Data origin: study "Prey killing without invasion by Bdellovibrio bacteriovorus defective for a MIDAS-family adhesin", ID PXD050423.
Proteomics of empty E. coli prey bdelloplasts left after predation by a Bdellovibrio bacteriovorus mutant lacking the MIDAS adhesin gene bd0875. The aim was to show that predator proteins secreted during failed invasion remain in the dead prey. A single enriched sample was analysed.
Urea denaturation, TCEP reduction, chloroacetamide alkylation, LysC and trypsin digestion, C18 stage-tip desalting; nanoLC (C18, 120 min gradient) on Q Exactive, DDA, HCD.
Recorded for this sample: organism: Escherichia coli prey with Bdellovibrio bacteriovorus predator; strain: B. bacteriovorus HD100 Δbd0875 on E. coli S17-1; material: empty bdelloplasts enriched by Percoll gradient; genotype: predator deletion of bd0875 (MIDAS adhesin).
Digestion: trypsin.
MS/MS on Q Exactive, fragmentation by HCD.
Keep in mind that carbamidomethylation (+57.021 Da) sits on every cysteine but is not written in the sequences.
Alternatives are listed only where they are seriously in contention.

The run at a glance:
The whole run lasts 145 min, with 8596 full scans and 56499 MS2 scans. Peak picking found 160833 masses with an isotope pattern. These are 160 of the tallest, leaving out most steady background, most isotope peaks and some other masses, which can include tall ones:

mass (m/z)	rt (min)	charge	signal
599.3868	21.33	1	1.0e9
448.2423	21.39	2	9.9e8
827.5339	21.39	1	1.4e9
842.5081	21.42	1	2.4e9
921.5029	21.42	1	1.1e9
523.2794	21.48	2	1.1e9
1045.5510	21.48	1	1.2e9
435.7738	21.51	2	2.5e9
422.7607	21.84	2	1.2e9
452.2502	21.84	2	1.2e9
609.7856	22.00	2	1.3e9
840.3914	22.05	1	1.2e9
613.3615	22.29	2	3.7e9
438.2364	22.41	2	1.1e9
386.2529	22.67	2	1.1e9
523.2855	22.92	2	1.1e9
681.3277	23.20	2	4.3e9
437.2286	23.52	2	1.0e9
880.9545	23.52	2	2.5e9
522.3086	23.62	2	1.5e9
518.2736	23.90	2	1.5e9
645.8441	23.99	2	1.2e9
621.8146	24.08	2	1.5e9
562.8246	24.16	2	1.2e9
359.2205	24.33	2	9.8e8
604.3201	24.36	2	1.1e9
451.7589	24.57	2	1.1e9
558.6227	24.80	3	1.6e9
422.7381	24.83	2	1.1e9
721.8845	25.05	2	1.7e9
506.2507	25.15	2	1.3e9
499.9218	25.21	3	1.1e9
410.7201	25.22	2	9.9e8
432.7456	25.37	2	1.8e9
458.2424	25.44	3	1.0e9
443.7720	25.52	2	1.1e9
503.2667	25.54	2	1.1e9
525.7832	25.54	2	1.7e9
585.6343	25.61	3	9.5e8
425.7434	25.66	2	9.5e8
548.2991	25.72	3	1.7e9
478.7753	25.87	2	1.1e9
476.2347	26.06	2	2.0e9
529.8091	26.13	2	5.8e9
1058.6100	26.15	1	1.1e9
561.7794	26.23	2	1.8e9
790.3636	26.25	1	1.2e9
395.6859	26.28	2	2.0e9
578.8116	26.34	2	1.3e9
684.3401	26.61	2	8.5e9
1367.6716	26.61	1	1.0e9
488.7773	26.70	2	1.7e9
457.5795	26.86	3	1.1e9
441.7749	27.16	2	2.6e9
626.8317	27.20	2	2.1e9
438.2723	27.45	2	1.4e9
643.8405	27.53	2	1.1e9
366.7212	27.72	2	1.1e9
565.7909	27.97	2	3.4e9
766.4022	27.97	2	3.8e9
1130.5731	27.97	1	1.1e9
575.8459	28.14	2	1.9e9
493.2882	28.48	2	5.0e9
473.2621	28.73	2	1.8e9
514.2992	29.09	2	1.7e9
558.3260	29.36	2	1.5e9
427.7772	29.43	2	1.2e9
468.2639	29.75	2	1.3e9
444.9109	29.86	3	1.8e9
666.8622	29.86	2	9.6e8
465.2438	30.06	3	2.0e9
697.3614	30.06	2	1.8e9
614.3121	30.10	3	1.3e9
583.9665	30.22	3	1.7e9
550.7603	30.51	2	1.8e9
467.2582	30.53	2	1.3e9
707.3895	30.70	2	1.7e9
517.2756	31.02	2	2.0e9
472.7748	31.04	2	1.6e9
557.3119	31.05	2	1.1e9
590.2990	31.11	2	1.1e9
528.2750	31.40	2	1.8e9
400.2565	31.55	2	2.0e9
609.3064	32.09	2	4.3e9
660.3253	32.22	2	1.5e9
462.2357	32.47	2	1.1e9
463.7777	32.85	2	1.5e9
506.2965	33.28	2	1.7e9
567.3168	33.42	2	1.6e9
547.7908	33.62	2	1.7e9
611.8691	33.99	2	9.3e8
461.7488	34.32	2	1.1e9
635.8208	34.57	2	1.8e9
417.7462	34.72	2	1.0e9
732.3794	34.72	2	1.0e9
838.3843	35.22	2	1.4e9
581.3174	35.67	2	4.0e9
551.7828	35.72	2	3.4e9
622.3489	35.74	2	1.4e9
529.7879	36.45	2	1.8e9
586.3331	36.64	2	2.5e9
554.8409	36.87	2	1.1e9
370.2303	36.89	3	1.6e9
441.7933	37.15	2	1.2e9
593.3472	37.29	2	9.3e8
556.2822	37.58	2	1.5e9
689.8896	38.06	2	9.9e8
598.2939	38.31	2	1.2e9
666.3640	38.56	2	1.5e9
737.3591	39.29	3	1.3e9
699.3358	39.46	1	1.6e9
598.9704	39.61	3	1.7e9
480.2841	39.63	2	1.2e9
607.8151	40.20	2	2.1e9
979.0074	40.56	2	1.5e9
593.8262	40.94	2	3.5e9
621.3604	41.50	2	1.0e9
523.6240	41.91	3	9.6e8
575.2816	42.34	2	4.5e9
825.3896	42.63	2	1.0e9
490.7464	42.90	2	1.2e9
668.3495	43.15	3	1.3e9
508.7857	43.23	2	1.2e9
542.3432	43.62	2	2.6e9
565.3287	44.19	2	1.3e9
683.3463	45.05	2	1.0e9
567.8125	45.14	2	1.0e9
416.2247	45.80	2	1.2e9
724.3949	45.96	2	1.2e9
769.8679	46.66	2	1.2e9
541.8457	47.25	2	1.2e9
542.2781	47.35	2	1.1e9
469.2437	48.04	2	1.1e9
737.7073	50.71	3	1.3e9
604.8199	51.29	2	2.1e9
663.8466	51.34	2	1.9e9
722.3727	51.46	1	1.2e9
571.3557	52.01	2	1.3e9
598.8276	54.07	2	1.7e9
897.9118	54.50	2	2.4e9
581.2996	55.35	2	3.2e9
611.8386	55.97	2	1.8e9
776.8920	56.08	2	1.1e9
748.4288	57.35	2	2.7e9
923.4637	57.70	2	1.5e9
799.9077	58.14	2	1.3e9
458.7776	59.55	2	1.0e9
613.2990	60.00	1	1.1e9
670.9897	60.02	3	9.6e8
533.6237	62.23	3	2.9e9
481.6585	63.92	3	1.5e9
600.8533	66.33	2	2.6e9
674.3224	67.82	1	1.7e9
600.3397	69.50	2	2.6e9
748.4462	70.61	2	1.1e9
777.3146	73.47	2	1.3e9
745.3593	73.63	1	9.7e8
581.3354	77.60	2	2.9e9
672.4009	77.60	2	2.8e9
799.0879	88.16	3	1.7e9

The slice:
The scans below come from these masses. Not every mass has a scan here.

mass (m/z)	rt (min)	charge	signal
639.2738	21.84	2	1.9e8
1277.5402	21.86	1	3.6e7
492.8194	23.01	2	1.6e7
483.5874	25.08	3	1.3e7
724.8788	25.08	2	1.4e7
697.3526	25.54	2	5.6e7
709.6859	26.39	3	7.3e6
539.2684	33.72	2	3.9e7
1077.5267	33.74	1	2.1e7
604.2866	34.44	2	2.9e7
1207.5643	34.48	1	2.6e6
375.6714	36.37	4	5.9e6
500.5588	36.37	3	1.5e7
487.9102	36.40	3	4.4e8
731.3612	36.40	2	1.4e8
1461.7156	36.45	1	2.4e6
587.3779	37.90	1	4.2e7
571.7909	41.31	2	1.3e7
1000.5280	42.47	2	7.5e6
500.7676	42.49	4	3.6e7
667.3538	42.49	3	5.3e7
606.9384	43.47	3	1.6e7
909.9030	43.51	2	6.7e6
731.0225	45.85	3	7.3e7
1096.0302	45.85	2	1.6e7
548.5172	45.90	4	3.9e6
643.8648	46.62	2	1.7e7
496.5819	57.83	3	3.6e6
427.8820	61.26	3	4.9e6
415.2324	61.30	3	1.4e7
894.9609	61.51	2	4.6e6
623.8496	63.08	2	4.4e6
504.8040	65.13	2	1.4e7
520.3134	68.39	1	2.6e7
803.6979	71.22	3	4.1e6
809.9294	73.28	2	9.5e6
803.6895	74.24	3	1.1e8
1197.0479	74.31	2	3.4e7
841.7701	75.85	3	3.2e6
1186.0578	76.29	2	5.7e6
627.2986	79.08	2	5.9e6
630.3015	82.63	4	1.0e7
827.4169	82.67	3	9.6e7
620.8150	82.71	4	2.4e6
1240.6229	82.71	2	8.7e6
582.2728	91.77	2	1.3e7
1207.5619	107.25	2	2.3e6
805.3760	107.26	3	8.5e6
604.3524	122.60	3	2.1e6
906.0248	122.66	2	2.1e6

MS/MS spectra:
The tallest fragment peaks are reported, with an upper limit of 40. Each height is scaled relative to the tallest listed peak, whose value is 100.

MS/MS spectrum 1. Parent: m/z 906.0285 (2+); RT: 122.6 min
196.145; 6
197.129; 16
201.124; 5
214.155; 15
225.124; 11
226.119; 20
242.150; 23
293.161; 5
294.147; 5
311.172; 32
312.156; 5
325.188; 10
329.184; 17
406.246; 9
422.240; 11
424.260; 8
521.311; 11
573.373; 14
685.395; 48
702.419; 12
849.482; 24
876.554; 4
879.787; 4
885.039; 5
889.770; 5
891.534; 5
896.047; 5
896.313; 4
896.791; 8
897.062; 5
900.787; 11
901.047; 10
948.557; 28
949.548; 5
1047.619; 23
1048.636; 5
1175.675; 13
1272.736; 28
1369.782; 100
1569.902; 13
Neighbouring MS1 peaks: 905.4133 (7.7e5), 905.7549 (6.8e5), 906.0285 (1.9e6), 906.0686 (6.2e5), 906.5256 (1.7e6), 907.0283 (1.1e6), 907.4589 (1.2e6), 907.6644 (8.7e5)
Shortlist:
1. QLSLPPQVVFEAILTR (confidence 99%)
Annotated peaks: 201.124 (internal-LS) | 214.155 (a2) | 225.124 (b2-NH3) | 226.119 (internal-PQ) | 242.150 (b2) | 311.172 (b3-H2O) | 312.156 (b3-NH3) | 325.188 (internal-PQV) | 329.184 (b3) | 422.240 (internal-PPQV) | 424.260 (b4-H2O) | 521.311 (b5-H2O) | 573.373 (y5) | 685.395 (y12++) | 702.419 (y6) | 849.482 (y7) | 948.557 (y8) | 1047.619 (y9) | 1175.675 (y10) | 1272.736 (y11) | 1369.782 (y12) | 1569.902 (y14)

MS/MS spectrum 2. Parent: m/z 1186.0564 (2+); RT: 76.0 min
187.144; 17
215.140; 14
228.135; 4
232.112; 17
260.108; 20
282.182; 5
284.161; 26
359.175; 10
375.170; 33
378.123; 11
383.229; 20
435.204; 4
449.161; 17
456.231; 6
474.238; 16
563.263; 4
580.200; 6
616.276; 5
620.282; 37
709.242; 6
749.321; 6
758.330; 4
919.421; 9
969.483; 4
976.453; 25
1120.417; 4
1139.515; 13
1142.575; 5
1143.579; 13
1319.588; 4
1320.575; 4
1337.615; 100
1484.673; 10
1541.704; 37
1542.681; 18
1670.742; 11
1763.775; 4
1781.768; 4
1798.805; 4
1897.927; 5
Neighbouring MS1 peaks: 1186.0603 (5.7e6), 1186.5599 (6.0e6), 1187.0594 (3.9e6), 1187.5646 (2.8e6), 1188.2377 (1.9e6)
Shortlist:
1. TLCVVQEGFPTYGGLEGGAMER (confidence 99%)
Annotated peaks: 187.144 (a2) | 215.140 (b2) | 228.135 (internal-VQ) | 232.112 (internal-CV-CO) | 260.108 (internal-CV) | 359.175 (internal-CVV) | 375.170 (b3) | 435.204 (y3) | 456.231 (b4-H2O) | 474.238 (b4) | 563.263 (y5) | 620.282 (y6) | 749.321 (y7) | 919.421 (y9) | 976.453 (y10) | 1139.515 (y11) | 1319.588 (y13-H2O) | 1320.575 (y13-NH3) | 1337.615 (y13) | 1484.673 (y14) | 1541.704 (y15) | 1670.742 (y16) | 1781.768 (y17-NH3) | 1798.805 (y17)

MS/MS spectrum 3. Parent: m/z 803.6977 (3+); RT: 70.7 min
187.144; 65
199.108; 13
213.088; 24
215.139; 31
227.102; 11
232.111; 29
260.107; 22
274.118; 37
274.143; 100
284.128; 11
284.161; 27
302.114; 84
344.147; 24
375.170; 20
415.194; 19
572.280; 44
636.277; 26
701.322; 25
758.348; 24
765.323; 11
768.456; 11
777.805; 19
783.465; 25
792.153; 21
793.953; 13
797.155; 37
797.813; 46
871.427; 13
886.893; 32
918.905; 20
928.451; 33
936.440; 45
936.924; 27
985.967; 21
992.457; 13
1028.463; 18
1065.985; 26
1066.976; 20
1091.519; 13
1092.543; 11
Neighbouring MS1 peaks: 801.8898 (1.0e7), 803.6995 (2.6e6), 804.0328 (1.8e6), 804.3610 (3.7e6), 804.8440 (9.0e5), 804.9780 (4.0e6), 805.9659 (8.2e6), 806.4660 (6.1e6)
Shortlist:
1. TLCVVQEGFPTYGGLEGGAM(+15.99)ER, carrying a sodium ion in place of a proton (+21.982 Da) at an undetermined site (confidence 40%)
Annotated peaks: 187.144 (a2) | 215.139 (b2) | 375.170 (b3) | 572.280 (y6-CH4SO) | 636.277 (y6) | 701.322 (y7-CH4SO) | 765.323 (y7) | 871.427 (y9-CH4SO) | 886.893 (y17-CH4SO++) | 918.905 (y17++) | 928.451 (y10-CH4SO) | 992.457 (y10) | 1091.519 (y11-CH4SO)

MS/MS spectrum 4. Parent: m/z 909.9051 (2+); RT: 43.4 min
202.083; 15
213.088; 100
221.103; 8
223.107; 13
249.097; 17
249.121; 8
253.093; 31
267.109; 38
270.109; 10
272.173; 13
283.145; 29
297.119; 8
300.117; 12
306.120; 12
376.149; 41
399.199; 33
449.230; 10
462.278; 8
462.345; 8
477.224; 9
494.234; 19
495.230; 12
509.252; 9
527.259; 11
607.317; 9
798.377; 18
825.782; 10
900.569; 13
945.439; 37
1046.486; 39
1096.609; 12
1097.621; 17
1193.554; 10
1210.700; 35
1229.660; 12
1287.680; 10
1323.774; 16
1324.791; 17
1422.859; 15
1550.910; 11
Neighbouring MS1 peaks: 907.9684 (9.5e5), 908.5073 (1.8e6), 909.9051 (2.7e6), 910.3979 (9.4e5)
Shortlist:
1. YSPDYFTFGDVQHDK (confidence 90%)
Annotated peaks: 223.107 (a2) | 300.117 (internal-SPD) | 376.149 (internal-PDY) | 399.199 (y3) | 509.252 (y4-H2O) | 527.259 (y4) | 798.377 (y7) | 945.439 (y8) | 1046.486 (y9) | 1193.554 (y10)

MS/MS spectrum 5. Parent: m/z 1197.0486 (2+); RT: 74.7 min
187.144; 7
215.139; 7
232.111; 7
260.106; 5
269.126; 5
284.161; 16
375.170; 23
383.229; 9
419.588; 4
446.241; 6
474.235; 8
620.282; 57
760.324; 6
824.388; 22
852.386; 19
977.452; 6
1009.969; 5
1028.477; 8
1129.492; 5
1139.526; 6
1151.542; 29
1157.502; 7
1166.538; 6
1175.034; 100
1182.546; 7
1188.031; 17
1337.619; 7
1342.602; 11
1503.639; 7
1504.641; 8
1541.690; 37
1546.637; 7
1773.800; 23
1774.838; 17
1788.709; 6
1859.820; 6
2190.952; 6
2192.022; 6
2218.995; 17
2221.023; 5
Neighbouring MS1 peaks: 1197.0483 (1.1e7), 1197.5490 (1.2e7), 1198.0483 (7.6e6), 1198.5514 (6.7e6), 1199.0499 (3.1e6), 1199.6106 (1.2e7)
Shortlist:
1. TLCVVQEGFPTYGGLEGGAMER plus a sodium ion in place of a proton (+21.982 Da), site not determined (confidence 40%)
Annotated peaks: 187.144 (a2) | 215.139 (b2) | 232.111 (internal-CV-CO) | 260.106 (internal-CV) | 375.170 (b3) | 446.241 (a4) | 474.235 (b4) | 620.282 (y6) | 852.386 (b7) | 1009.969 (y19++) | 1139.526 (y11) | 1188.031 (p-H2O++) | 1337.619 (y13) | 1541.690 (y15) | 1773.800 (b16) | 2218.995 (b21)

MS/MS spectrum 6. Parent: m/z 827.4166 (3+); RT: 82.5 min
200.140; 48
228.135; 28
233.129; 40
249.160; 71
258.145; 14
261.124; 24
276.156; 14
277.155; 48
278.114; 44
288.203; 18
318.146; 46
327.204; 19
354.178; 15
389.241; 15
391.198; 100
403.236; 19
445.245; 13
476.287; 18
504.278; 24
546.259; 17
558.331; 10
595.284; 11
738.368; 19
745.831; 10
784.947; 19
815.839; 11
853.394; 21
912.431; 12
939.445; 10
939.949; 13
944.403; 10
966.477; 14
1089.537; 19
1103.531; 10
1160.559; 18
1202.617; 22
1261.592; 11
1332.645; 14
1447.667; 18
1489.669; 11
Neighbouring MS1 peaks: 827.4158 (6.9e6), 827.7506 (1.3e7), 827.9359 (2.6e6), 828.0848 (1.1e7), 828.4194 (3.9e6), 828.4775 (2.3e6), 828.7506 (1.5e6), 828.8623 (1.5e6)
Shortlist:
1. LYNIVPYGIDATGHIDYADLEK (confidence 99%)
Annotated peaks: 200.140 (internal-NI-CO) | 228.135 (internal-NI) | 233.129 (internal-PY-CO) | 249.160 (a2) | 258.145 (y2-H2O) | 261.124 (internal-PY) | 276.156 (y2) | 277.155 (b2) | 278.114 (internal-YN) | 318.146 (internal-PYG) | 327.204 (internal-NIV) | 389.241 (y3) | 391.198 (b3) | 476.287 (a4) | 504.278 (b4) | 546.259 (internal-PYGID) | 738.368 (y6) | 853.394 (y7) | 939.445 (y17++) | 939.949 (y17++ M+1) | 966.477 (y8) | 1103.531 (y9) | 1160.559 (y10) | 1202.617 (b11-NH3) | 1261.592 (y11) | 1332.645 (y12) | 1447.667 (y13)

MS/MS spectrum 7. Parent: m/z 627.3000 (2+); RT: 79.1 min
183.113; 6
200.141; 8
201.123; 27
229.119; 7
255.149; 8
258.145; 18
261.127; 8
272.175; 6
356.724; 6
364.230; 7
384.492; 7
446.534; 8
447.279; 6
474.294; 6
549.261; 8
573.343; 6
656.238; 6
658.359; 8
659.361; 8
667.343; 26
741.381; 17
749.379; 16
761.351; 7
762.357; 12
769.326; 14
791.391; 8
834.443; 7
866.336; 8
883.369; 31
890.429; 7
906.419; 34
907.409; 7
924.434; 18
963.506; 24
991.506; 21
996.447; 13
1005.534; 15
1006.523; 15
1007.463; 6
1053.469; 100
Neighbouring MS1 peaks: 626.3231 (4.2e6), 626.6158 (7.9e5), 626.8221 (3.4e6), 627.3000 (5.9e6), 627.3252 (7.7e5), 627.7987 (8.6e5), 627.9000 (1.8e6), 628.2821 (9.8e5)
Shortlist:
1. SLGINIELEDE and a sodium ion in place of a proton (+21.982 Da), position not fixed by the fragments (confidence 90%)
Annotated peaks: 183.113 (b2-H2O) | 201.123 (b2) | 258.145 (b3) | 656.238 (y5) | 769.326 (y6) | 866.336 (y7-NH3) | 883.369 (y7) | 963.506 (a9) | 991.506 (b9) | 996.447 (y8) | 1053.469 (y9)

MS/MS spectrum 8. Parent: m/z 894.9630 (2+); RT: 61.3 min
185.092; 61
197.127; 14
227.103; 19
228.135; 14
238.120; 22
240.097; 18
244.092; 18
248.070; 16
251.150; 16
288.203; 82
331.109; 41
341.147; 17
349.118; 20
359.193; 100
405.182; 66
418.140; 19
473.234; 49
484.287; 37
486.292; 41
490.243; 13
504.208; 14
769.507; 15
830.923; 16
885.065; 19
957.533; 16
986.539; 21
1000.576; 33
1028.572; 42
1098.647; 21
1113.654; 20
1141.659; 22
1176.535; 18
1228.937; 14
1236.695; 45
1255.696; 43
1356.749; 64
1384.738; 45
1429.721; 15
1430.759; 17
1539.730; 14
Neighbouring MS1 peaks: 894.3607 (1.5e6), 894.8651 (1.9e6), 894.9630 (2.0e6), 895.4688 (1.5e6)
Shortlist:
1. RIVDTLTASALNEPSAM (confidence 90%)
Annotated peaks: 341.147 (internal-NEP) | 405.182 (y4) | 484.287 (b4) | 957.533 (b9) | 1000.576 (a10) | 1028.572 (b10) | 1113.654 (a11) | 1141.659 (b11) | 1255.696 (b12) | 1356.749 (a13) | 1384.738 (b13)

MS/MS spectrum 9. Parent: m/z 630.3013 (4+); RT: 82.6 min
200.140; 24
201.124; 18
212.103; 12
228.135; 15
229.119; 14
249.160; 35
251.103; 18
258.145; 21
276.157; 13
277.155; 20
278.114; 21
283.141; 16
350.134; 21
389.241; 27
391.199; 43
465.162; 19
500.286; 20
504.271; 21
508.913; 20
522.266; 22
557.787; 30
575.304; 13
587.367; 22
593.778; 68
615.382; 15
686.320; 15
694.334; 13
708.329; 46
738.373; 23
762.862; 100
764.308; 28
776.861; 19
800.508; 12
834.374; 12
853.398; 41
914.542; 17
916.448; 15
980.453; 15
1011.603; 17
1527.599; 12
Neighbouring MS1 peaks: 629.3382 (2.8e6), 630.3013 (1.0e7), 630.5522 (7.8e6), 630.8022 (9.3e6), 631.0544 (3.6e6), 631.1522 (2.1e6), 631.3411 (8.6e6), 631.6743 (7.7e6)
Shortlist:
1. LYNIVPYGIDATGHIDYADLEK with a calcium ion in place of two protons (+37.947 Da); the site is not settled (confidence 40%)
Annotated peaks: 249.160 (a2) | 258.145 (y2-H2O) | 276.157 (y2) | 277.155 (b2) | 350.134 (internal-DYA) | 389.241 (y3) | 391.199 (b3) | 465.162 (internal-DYAD) | 504.271 (y4) | 575.304 (y5) | 738.373 (y6) | 776.861 (b14++) | 853.398 (y7)

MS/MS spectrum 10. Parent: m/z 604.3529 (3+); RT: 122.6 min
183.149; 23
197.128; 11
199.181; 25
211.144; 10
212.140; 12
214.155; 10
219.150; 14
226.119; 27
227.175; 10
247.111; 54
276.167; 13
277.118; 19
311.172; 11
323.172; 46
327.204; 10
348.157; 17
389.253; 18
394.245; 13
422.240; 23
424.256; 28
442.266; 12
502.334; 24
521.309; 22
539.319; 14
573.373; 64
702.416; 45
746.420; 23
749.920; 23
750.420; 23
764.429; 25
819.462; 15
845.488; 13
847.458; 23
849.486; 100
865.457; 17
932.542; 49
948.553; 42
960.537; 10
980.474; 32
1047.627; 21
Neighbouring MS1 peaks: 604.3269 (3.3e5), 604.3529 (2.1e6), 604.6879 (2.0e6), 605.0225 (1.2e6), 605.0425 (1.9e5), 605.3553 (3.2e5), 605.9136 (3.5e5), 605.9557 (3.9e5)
Same neutral mass as scan 1, in a different charge state and at about the same time. The peaks in common include that scan's y5, y6, y7, y8 and y9.
Shortlist:
1. QLSLPPQVVFEAILTR (confidence 99%)
Annotated peaks: 183.149 (internal-LP-CO) | 199.181 (internal-IL-CO) | 211.144 (internal-LP) | 214.155 (a2) | 226.119 (internal-PQ) | 227.175 (internal-IL) | 276.167 (y2) | 277.118 (internal-FE) | 311.172 (b3-H2O) | 323.172 (internal-PPQ) | 327.204 (internal-QVV) | 348.157 (internal-FEA) | 389.253 (y3) | 422.240 (internal-PPQV) | 424.256 (b4-H2O) | 442.266 (b4) | 502.334 (y4) | 521.309 (b5-H2O) | 539.319 (b5) | 573.373 (y5) | 702.416 (y6) | 746.420 (b7-H2O) | 764.429 (b7) | 845.488 (b8-H2O) | 849.486 (y7) | 948.553 (y8) | 1047.627 (y9)

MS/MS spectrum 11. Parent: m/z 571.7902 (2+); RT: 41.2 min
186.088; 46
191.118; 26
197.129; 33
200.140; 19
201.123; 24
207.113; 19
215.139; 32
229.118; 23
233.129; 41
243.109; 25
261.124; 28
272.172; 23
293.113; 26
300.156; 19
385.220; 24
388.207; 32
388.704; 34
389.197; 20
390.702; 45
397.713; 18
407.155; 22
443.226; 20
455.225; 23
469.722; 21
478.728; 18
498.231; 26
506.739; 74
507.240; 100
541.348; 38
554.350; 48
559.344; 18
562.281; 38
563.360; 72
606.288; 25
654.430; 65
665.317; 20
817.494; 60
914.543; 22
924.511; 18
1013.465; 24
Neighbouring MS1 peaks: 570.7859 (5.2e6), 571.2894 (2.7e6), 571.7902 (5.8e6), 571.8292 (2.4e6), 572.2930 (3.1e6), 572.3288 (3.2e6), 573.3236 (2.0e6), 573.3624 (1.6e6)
Shortlist:
1. AKQDYYEIL (confidence 40%)
Annotated peaks: 200.140 (b2) | 443.226 (b4) | 606.288 (b5)

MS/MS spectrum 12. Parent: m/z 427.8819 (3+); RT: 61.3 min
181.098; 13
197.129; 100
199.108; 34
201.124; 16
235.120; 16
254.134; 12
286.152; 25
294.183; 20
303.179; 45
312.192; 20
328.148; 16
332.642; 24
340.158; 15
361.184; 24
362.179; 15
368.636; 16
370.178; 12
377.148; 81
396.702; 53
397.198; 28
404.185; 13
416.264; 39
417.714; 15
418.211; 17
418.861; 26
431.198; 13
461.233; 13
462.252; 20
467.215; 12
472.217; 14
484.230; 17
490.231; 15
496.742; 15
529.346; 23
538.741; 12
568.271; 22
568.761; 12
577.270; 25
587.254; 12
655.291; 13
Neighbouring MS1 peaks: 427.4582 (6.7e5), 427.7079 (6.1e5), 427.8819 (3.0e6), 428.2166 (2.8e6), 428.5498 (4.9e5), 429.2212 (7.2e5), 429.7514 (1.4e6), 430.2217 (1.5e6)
Shortlist:
1. KWDLGDIIGAR plus a calcium ion in place of two protons (+37.947 Da), site not determined (confidence 90%)
Annotated peaks: 286.152 (y3-NH3) | 303.179 (y3) | 368.636 (b6-NH3++) | 370.178 (y7++) | 377.148 (b6++) | 416.264 (y4) | 417.714 (y8-H2O++) | 472.217 (internal-WDLG) | 484.230 (y9++) | 490.231 (b8++) | 529.346 (y5) | 568.271 (y10-H2O++) | 568.761 (y10-NH3++) | 577.270 (y10++)

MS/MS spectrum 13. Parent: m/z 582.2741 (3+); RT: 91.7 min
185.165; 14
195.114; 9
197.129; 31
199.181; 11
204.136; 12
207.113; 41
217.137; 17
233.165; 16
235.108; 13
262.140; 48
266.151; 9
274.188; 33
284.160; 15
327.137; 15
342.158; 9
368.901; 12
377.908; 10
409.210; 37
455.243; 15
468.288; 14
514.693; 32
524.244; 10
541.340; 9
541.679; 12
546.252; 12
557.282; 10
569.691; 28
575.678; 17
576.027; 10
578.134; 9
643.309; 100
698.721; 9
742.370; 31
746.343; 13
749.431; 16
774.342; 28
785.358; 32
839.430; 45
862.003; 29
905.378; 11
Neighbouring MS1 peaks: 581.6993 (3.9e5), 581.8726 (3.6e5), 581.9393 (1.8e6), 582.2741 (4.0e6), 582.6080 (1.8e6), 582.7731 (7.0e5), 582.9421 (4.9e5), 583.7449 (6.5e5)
Shortlist:
1. LFGHMMGMPVSFFDK via the M+1 peak (confidence 99%)
Annotated peaks: 233.165 (a2) | 262.140 (y2) | 266.151 (internal-PVS-H2O) | 284.160 (internal-PVS) | 342.158 (internal-FGH) | 409.210 (y3) | 455.243 (b4) | 643.309 (y5) | 742.370 (y6) | 746.343 (a7) | 774.342 (b7) | 839.430 (y7) | 905.378 (b8)

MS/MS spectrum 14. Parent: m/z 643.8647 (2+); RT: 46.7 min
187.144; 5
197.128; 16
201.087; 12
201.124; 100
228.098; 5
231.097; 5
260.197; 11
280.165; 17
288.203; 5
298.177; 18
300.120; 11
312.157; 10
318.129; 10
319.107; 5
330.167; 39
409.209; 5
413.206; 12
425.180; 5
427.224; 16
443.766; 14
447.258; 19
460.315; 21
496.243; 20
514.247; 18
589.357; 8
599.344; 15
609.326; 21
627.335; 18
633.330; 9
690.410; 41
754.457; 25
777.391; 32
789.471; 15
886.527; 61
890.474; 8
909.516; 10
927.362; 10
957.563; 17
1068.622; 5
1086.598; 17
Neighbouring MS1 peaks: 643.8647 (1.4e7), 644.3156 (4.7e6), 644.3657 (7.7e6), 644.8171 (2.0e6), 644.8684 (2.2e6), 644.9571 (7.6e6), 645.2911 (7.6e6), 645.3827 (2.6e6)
Shortlist:
1. SLEAPVTESLLK (confidence 99%)
Annotated peaks: 197.128 (internal-PV) | 201.087 (internal-EA) | 201.124 (b2) | 231.097 (internal-TE) | 260.197 (y2) | 280.165 (internal-PVT-H2O) | 298.177 (internal-PVT) | 300.120 (internal-TES-H2O) | 312.157 (b3-H2O) | 318.129 (internal-TES) | 330.167 (b3) | 443.766 (y8++) | 460.315 (y4) | 589.357 (y5) | 627.335 (internal-PVTESL) | 690.410 (y6) | 789.471 (y7) | 886.527 (y8) | 957.563 (y9) | 1086.598 (y10)

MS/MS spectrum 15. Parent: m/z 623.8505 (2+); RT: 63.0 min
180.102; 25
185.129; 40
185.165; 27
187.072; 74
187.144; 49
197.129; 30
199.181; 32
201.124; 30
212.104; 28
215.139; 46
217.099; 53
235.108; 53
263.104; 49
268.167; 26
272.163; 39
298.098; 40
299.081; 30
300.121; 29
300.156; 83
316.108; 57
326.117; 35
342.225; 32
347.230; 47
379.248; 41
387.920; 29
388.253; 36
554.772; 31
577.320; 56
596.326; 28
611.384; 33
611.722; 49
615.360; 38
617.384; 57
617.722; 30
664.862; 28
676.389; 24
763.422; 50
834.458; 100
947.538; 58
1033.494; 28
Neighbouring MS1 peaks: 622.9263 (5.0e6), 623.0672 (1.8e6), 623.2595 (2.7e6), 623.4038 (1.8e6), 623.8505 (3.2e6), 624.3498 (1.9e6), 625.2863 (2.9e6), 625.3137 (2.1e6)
Shortlist:
1. DAIIASVTESLK (confidence 99%)
Annotated peaks: 187.072 (b2) | 272.163 (a3) | 300.156 (b3) | 347.230 (y3) | 577.320 (y5) | 676.389 (y6) | 763.422 (y7) | 834.458 (y8) | 947.538 (y9)

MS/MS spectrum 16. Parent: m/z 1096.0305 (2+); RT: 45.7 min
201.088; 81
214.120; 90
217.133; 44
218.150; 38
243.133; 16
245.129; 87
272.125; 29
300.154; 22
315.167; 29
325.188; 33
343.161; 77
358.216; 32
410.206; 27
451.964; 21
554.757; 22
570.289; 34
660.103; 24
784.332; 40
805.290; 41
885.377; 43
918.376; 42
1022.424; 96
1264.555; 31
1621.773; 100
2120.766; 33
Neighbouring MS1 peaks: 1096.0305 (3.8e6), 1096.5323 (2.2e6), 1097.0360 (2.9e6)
Shortlist:
1. AAAEVGAPFIEIHTGCYADAK (confidence 90%)
Annotated peaks: 201.088 (internal-AE) | 214.120 (b3) | 217.133 (internal-PF-CO) | 218.150 (y2) | 243.133 (internal-IE) | 245.129 (internal-PF) | 272.125 (internal-AAE) | 300.154 (internal-AEV) | 315.167 (y3-H2O) | 325.188 (internal-VGAP) | 343.161 (b4) | 570.289 (b7) | 784.332 (y7) | 885.377 (y8) | 1022.424 (y9) | 1264.555 (y11) | 1621.773 (y14)

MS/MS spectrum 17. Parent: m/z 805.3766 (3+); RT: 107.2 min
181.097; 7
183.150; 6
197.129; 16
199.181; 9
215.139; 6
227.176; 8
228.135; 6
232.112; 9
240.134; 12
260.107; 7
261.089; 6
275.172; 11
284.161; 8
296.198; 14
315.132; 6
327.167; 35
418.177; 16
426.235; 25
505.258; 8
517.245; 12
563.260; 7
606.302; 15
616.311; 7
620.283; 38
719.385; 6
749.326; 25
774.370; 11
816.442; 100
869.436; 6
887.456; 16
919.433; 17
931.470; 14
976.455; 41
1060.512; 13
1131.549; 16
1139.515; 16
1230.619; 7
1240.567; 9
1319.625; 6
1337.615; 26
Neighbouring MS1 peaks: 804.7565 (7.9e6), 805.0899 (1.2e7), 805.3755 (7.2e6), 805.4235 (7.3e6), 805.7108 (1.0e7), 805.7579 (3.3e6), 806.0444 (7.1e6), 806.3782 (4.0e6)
Compared with scan 2, this peptide measures about 43.01 Da heavier. The peaks in common include that scan's y5, y6, y7, y9, y10, y11 and y13. Moved by the same mass: scan 2's b3 to 418.177, b4 to 517.245.
Shortlist:
1. (+43.01)-TLCVVQEGFPTYGGLEGGAMER (confidence 90%)
Annotated peaks: 228.135 (internal-GGL) | 240.134 (b2-H2O) | 260.107 (internal-GAM) | 315.132 (internal-QEG) | 418.177 (b3) | 517.245 (b4) | 563.260 (y5) | 616.311 (b5) | 620.283 (y6) | 749.326 (y7) | 919.433 (y9) | 976.455 (y10) | 1139.515 (y11) | 1240.567 (y12) | 1337.615 (y13)

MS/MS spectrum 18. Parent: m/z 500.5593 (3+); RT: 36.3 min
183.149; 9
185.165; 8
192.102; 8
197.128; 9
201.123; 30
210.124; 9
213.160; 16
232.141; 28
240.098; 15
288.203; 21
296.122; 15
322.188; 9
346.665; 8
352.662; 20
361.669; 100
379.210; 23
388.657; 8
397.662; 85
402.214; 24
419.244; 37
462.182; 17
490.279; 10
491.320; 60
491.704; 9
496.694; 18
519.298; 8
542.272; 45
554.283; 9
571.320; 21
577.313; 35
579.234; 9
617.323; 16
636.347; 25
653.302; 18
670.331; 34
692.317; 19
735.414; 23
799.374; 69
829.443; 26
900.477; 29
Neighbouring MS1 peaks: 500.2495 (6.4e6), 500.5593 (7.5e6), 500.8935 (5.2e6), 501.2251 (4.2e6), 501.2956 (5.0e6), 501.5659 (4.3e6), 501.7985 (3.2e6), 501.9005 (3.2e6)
Shortlist:
1. LSVHFGDESAPFR + a calcium ion in place of two protons (+37.947 Da) (site open) (confidence 90%)
Annotated peaks: 201.123 (b2) | 210.124 (y3++) | 322.188 (y2) | 388.657 (b7-H2O++) | 397.662 (b7++) | 402.214 (y3-NH3) | 419.244 (y3) | 462.182 (b8++) | 490.279 (y4) | 496.694 (b9-H2O++) | 577.313 (y5)

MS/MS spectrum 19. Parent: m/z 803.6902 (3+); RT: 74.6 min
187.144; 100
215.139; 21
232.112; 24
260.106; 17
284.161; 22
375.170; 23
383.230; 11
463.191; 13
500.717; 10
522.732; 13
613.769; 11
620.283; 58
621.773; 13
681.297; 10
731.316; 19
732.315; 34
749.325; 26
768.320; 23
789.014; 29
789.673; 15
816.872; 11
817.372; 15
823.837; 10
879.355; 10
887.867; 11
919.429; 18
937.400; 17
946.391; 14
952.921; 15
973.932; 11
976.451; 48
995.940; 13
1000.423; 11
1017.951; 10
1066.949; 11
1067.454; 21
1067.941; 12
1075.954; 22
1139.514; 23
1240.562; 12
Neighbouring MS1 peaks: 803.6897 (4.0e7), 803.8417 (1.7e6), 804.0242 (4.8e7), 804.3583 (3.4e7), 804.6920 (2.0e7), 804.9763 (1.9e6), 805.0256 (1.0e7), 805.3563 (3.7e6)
Shortlist:
1. TLCVVQEGFPTYGGLEGGAMER with a calcium ion in place of two protons (+37.947 Da) (unlocalised) (confidence 40%)
Annotated peaks: 187.144 (a2) | 215.139 (b2) | 232.112 (internal-CV-CO) | 260.106 (internal-CV) | 375.170 (b3) | 620.283 (y6) | 731.316 (y7-H2O) | 732.315 (y20+++) | 749.325 (y7) | 919.429 (y9) | 976.451 (y10) | 1017.951 (y19++) | 1139.514 (y11) | 1240.562 (y12)

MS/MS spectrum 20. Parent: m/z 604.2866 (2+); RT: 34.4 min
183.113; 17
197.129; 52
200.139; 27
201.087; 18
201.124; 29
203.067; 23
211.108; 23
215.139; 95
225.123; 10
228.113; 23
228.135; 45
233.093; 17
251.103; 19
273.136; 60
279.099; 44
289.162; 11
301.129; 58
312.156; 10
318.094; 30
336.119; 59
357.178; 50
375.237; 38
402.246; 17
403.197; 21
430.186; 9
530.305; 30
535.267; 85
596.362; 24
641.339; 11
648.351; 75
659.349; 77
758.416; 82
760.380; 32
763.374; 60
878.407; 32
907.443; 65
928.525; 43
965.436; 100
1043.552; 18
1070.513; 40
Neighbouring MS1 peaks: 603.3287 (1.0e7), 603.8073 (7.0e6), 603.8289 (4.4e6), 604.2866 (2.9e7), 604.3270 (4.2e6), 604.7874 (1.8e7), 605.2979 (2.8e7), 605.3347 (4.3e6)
Shortlist:
1. ELSDDLCSLR (confidence 99%)
Annotated peaks: 215.139 (a2) | 225.123 (b2-H2O) | 312.156 (b3-H2O) | 318.094 (internal-SDD) | 375.237 (y3) | 535.267 (y4) | 648.351 (y5) | 763.374 (y6) | 878.407 (y7) | 965.436 (y8)

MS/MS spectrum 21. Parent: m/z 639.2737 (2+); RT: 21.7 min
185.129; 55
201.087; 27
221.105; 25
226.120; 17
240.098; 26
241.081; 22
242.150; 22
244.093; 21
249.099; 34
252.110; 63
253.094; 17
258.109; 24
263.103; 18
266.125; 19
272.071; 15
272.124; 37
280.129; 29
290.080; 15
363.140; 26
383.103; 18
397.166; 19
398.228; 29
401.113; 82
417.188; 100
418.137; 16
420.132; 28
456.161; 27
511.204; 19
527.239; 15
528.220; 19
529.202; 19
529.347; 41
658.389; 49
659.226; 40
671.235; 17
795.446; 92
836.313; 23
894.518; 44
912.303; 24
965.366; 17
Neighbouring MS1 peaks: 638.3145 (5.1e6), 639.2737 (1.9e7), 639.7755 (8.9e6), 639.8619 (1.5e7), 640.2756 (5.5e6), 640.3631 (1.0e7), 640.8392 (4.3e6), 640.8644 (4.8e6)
Shortlist:
1. ALQECMQHNF (confidence 99%)
Annotated peaks: 185.129 (b2) | 263.103 (y2-NH3) | 280.129 (y2) | 397.166 (internal-MQH) | 417.188 (y3) | 418.137 (internal-QEC) | 527.239 (y4-H2O) | 528.220 (y4-NH3) | 836.313 (y6) | 965.366 (y7)

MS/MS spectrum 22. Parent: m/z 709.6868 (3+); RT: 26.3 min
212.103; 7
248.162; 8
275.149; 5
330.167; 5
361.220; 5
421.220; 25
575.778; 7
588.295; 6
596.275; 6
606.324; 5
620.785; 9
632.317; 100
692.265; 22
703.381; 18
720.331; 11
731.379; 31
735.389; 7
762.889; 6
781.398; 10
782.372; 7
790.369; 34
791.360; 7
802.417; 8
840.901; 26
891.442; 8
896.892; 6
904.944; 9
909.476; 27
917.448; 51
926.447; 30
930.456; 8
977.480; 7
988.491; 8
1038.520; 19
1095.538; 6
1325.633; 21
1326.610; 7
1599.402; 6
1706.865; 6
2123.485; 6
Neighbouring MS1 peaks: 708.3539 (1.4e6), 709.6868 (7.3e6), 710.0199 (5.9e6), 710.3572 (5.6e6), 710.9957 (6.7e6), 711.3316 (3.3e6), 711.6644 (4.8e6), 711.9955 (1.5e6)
Shortlist:
1. RYTPNVADATEAQIQQATK, carrying a sodium ion in place of a proton (+21.982 Da) at an undetermined site (confidence 90%)
Annotated peaks: 212.103 (internal-PN) | 248.162 (y2) | 421.220 (b3) | 620.785 (b11++) | 632.317 (b5) | 720.331 (b13++) | 731.379 (b6) | 802.417 (b7) | 840.901 (b15++) | 904.944 (b16++) | 917.448 (b8) | 988.491 (b9) | 1038.520 (y9) | 1325.633 (y12)

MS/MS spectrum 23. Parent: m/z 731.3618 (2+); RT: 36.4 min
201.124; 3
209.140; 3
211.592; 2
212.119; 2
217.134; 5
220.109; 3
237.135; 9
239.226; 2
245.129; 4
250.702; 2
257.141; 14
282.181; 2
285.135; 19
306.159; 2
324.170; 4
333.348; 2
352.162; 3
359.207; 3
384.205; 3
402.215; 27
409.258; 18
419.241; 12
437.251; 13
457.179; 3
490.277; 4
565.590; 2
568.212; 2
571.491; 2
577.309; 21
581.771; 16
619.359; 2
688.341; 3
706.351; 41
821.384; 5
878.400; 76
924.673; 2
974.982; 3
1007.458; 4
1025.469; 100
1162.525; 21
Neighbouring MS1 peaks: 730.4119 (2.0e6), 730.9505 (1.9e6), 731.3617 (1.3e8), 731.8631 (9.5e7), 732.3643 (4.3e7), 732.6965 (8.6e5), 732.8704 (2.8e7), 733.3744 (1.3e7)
Relative to scan 18, this peptide measures about 37.95 Da lighter. Recurring here: scan 18's b2, y3, y4 and y5.
Shortlist:
1. LSVHFGDESAPFR (confidence 99%)
Annotated peaks: 201.124 (b2) | 209.140 (internal-VH-CO) | 217.134 (internal-PF-CO) | 237.135 (internal-VH) | 245.129 (internal-PF) | 257.141 (internal-HF-CO) | 282.181 (b3-H2O) | 285.135 (internal-HF) | 306.159 (internal-SVH-H2O) | 324.170 (internal-SVH) | 384.205 (internal-VHF) | 402.215 (y3-NH3) | 409.258 (a4) | 419.241 (y3) | 437.251 (b4) | 490.277 (y4) | 577.309 (y5) | 581.771 (y10++) | 688.341 (y6-H2O) | 706.351 (y6) | 821.384 (y7) | 878.400 (y8) | 1007.458 (y9-H2O) | 1025.469 (y9) | 1162.525 (y10)

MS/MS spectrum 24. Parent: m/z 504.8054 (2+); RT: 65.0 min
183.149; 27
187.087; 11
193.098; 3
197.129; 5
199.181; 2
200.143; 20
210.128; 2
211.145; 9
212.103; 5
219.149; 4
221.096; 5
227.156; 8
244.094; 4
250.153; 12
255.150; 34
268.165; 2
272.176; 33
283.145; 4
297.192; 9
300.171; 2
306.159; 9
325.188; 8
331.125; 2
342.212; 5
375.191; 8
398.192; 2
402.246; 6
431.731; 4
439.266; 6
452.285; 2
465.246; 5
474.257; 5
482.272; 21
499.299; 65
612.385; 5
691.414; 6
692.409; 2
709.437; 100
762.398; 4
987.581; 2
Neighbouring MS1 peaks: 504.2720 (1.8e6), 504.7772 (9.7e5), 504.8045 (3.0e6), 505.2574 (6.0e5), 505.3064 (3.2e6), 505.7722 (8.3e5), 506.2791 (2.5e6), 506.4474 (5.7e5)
Shortlist:
1. WLPLPGGLR (confidence 99%)
Annotated peaks: 183.149 (internal-LP-CO) | 211.145 (internal-LP) | 212.103 (internal-PGG) | 250.153 (y5++) | 268.165 (internal-LPG) | 272.176 (a2) | 300.171 (b2) | 325.188 (internal-LPGG) | 402.246 (y4) | 482.272 (y5-NH3) | 499.299 (y5) | 612.385 (y6) | 692.409 (y7-NH3) | 709.437 (y7)

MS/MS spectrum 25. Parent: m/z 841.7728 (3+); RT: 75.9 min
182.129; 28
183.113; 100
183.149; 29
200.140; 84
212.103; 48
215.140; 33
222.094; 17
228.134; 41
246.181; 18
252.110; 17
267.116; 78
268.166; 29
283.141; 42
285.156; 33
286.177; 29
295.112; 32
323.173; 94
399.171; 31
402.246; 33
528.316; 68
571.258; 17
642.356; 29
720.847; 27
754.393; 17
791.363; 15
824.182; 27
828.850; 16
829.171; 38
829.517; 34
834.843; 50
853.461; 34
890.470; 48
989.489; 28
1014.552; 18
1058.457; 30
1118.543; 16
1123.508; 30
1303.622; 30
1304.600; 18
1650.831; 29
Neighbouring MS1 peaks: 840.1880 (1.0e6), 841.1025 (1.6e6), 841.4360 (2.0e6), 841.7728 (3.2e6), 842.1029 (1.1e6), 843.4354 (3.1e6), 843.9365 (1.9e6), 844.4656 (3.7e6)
Shortlist:
1. (-17.03)-QVGMATLAVPIRNAEEAFNPNAVK (confidence 90%)
Annotated peaks: 183.113 (a2) | 246.181 (y2) | 268.166 (internal-AVP) | 283.141 (internal-PNA) | 285.156 (internal-NAV) | 286.177 (internal-ATL) | 399.171 (b4) | 528.316 (y5) | 571.258 (b6) | 642.356 (y6) | 989.489 (y9) | 1118.543 (y10) | 1303.622 (y12)

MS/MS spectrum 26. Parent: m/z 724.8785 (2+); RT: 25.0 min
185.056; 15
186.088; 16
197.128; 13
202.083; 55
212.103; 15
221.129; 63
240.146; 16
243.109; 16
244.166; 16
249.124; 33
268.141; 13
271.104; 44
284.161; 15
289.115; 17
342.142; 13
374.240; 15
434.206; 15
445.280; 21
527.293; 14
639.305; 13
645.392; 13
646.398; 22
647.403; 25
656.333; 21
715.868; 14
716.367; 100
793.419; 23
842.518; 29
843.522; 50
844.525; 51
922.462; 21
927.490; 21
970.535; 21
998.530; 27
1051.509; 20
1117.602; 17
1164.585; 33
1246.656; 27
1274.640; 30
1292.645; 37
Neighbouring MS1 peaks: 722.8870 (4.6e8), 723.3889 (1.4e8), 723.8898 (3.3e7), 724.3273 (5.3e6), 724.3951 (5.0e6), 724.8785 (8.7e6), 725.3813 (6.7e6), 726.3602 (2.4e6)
Shortlist:
1. RQIEEISAAFER (confidence 99%)
Annotated peaks: 268.141 (b2-NH3) | 434.206 (y3-NH3) | 527.293 (b4) | 639.305 (b5-NH3) | 656.333 (b5) | 715.868 (p-H2O++) | 716.367 (p-NH3++) | 793.419 (y7) | 922.462 (y8) | 927.490 (b8) | 970.535 (a9) | 998.530 (b9) | 1051.509 (y9) | 1164.585 (y10) | 1274.640 (b11) | 1292.645 (y11)

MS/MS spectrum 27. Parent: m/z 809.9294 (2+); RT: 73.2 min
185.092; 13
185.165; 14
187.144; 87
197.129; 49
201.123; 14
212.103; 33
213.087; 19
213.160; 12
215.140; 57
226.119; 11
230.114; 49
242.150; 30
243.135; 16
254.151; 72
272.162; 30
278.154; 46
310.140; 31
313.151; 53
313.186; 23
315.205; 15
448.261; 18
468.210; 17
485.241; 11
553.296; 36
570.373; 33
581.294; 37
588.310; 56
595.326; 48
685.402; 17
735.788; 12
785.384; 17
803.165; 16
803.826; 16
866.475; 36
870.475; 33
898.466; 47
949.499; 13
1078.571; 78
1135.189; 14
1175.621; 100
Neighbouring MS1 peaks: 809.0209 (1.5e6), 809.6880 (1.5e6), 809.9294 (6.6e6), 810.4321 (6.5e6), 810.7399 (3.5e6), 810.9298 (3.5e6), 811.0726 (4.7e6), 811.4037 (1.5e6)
Shortlist:
1. LTGATPPDTGIFGIMK (confidence 99%)
Annotated peaks: 185.092 (internal-PD-CO) | 187.144 (a2) | 197.129 (b2-H2O) | 212.103 (internal-TGA-H2O) | 213.087 (internal-PD) | 215.140 (b2) | 230.114 (internal-TGA) | 254.151 (b3-H2O) | 272.162 (b3) | 278.154 (y2) | 310.140 (internal-PPD) | 448.261 (y4) | 468.210 (internal-PPDTG) | 581.294 (internal-PPDTGI) | 588.310 (y11++) | 595.326 (y5) | 866.475 (y8) | 1078.571 (y10) | 1175.621 (y11)

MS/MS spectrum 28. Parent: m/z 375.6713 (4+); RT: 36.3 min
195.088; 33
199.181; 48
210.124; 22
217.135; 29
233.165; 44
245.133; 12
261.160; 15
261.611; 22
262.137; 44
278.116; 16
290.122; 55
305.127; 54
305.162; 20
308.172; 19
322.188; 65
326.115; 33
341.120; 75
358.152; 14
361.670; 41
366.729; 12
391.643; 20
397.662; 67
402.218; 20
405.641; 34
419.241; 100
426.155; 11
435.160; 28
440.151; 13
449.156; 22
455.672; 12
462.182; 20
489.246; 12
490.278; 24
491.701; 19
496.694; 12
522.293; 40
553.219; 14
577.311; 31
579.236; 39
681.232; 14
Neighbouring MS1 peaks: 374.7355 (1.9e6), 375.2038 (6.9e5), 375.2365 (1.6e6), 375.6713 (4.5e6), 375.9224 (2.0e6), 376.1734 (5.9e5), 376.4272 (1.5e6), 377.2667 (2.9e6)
Shortlist:
1. LSVHFGDESAPFR with a calcium ion in place of two protons (+37.947 Da) (unlocalised) (confidence 40%)
Annotated peaks: 210.124 (y3++) | 305.162 (y2-NH3) | 322.188 (y2) | 397.662 (b7++) | 402.218 (y3-NH3) | 419.241 (y3) | 462.182 (b8++) | 490.278 (y4) | 496.694 (b9-H2O++) | 577.311 (y5)

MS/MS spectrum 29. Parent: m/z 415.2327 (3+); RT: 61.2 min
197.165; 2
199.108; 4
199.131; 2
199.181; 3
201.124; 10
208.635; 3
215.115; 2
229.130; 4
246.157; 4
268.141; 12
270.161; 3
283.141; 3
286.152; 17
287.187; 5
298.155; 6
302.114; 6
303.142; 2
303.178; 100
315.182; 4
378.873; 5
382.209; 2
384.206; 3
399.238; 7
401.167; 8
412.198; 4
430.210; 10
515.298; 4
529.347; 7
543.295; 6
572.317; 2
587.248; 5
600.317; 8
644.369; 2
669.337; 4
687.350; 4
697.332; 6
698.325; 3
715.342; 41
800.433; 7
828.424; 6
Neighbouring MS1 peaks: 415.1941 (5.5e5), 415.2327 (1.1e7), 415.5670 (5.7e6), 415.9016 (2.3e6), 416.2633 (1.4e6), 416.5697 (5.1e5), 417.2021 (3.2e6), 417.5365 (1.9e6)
Shortlist:
1. KWDLGDIIGAR (confidence 99%)
Annotated peaks: 208.635 (y4++) | 229.130 (y2-NH3) | 246.157 (y2) | 286.152 (y3-NH3) | 287.187 (a2) | 298.155 (b2-NH3) | 302.114 (internal-WD) | 303.178 (y3) | 315.182 (b2) | 399.238 (y4-NH3) | 401.167 (internal-DLGD) | 412.198 (b3-H2O) | 430.210 (b3) | 515.298 (a4) | 529.347 (y5) | 543.295 (b4) | 572.317 (a5) | 600.317 (b5) | 644.369 (y6) | 687.350 (a6) | 697.332 (b6-H2O) | 715.342 (b6) | 800.433 (a7) | 828.424 (b7)

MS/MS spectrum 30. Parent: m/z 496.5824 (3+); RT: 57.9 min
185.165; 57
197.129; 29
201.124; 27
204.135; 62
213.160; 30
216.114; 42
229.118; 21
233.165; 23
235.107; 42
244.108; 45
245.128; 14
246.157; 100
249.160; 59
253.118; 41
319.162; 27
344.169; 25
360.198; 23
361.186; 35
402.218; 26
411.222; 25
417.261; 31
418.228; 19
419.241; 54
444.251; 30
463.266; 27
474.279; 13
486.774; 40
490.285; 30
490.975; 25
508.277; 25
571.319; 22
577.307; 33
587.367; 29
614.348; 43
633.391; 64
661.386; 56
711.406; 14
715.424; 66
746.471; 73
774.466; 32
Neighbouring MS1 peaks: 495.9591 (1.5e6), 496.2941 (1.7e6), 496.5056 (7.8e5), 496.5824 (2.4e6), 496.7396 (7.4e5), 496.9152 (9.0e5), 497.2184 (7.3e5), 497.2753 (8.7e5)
Shortlist:
1. (+26.02)-LSVHFGDESAPFR (confidence 30%)
Annotated peaks: 402.218 (y3-NH3) | 419.241 (y3) | 463.266 (b4) | 490.285 (y4) | 577.307 (y5)

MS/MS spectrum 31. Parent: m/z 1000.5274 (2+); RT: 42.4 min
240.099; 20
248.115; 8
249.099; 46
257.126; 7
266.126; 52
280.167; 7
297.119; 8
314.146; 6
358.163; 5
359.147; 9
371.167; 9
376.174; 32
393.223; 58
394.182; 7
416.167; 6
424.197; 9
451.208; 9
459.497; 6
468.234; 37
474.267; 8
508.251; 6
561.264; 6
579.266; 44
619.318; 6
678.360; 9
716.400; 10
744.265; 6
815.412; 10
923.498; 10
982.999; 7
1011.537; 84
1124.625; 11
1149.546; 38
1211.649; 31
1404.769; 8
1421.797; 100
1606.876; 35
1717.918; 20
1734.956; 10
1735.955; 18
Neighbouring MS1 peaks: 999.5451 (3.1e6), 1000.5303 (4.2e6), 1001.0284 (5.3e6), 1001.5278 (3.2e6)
Shortlist:
1. HQQGQPLSLPVHVADAFR (confidence 99%)
Annotated peaks: 248.115 (b2-H2O) | 249.099 (b2-NH3) | 257.126 (internal-QQ) | 266.126 (b2) | 314.146 (internal-QQG) | 376.174 (b3-H2O) | 393.223 (y3) | 394.182 (b3) | 451.208 (b4) | 508.251 (y4) | 561.264 (b5-H2O) | 579.266 (b5) | 619.318 (internal-PVHVAD) | 678.360 (y6) | 815.412 (y7) | 923.498 (y17-NH3++) | 1011.537 (y9) | 1124.625 (y10) | 1211.649 (y11) | 1404.769 (y13-NH3) | 1421.797 (y13) | 1606.876 (y15) | 1717.918 (y16-NH3) | 1734.956 (y16) | 1735.955 (y16 M+1)

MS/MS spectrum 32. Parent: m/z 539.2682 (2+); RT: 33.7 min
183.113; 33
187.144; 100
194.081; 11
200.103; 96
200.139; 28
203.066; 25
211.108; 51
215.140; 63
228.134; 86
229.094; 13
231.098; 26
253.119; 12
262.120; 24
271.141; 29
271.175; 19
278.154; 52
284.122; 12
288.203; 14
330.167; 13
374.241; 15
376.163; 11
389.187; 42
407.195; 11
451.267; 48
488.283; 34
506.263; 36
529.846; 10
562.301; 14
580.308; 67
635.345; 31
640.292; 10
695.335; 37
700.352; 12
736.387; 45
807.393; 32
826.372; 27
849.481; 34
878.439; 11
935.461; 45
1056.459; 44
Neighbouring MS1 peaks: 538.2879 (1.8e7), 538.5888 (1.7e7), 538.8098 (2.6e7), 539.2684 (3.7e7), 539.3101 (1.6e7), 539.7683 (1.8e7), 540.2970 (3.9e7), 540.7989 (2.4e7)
Shortlist:
1. (+43.01)-VGAATEVEMK (confidence 85%)
Annotated peaks: 200.103 (b2) | 271.141 (b3) | 278.154 (y2) | 330.167 (internal-TEV) | 389.187 (y3-H2O) | 407.195 (y3) | 506.263 (y4) | 807.393 (y7) | 878.439 (y8) | 935.461 (y9)

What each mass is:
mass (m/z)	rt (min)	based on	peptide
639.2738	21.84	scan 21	ALQECMQHNF
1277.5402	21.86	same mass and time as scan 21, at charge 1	ALQECMQHNF
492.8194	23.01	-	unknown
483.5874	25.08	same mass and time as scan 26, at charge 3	RQIEEISAAFER
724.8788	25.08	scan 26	RQIEEISAAFER
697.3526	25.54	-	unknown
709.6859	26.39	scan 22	RYTPNVADATEAQIQQATK, carrying a sodium ion in place of a proton (+21.982 Da) at an undetermined site
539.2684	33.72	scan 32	(+43.01)-VGAATEVEMK
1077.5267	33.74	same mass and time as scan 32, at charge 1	(+43.01)-VGAATEVEMK
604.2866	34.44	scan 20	ELSDDLCSLR
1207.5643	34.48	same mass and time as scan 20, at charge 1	ELSDDLCSLR
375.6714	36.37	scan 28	LSVHFGDESAPFR, carrying a calcium ion in place of two protons (+37.947 Da) at an undetermined site (only a guess)
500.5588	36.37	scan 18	LSVHFGDESAPFR with a calcium ion in place of two protons (+37.947 Da); the site is not settled
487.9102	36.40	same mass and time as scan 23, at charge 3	LSVHFGDESAPFR
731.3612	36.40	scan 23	LSVHFGDESAPFR
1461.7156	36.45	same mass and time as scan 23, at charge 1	LSVHFGDESAPFR
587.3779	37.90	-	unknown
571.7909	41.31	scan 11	AKQDYYEIL (only a guess)
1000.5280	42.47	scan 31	HQQGQPLSLPVHVADAFR
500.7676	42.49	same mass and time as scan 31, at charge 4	HQQGQPLSLPVHVADAFR
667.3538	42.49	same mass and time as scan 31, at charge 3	HQQGQPLSLPVHVADAFR
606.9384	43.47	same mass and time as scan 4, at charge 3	YSPDYFTFGDVQHDK
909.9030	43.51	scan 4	YSPDYFTFGDVQHDK
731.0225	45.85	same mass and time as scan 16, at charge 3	AAAEVGAPFIEIHTGCYADAK
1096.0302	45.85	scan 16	AAAEVGAPFIEIHTGCYADAK
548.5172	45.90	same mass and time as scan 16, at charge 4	AAAEVGAPFIEIHTGCYADAK
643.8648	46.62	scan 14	SLEAPVTESLLK
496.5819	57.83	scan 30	(+26.02)-LSVHFGDESAPFR (only a guess)
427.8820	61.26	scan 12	KWDLGDIIGAR with a calcium ion in place of two protons (+37.947 Da) (unlocalised)
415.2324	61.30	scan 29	KWDLGDIIGAR
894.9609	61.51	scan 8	RIVDTLTASALNEPSAM
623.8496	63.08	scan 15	DAIIASVTESLK
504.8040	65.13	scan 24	WLPLPGGLR
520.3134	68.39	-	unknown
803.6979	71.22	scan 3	TLCVVQEGFPTYGGLEGGAM(+15.99)ER with a sodium ion in place of a proton (+21.982 Da) (unlocalised) (only a guess)
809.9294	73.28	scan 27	LTGATPPDTGIFGIMK
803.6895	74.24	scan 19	TLCVVQEGFPTYGGLEGGAMER with a calcium ion in place of two protons (+37.947 Da); the site is not settled (only a guess)
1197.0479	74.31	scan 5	TLCVVQEGFPTYGGLEGGAMER with a sodium ion in place of a proton (+21.982 Da) (unlocalised) (only a guess)
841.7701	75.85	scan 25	(-17.03)-QVGMATLAVPIRNAEEAFNPNAVK
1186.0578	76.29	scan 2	TLCVVQEGFPTYGGLEGGAMER
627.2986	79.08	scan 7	SLGINIELEDE with a sodium ion in place of a proton (+21.982 Da); the site is not settled
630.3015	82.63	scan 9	LYNIVPYGIDATGHIDYADLEK + a calcium ion in place of two protons (+37.947 Da) (site open) (only a guess)
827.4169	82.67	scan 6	LYNIVPYGIDATGHIDYADLEK
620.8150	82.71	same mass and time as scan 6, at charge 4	LYNIVPYGIDATGHIDYADLEK
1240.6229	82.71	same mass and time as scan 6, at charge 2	LYNIVPYGIDATGHIDYADLEK
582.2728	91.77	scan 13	LFGHMMGMPVSFFDK via the M+1 peak
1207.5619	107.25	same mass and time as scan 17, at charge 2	(+43.01)-TLCVVQEGFPTYGGLEGGAMER
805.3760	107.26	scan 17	(+43.01)-TLCVVQEGFPTYGGLEGGAMER
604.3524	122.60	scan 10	QLSLPPQVVFEAILTR
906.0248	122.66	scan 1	QLSLPPQVVFEAILTR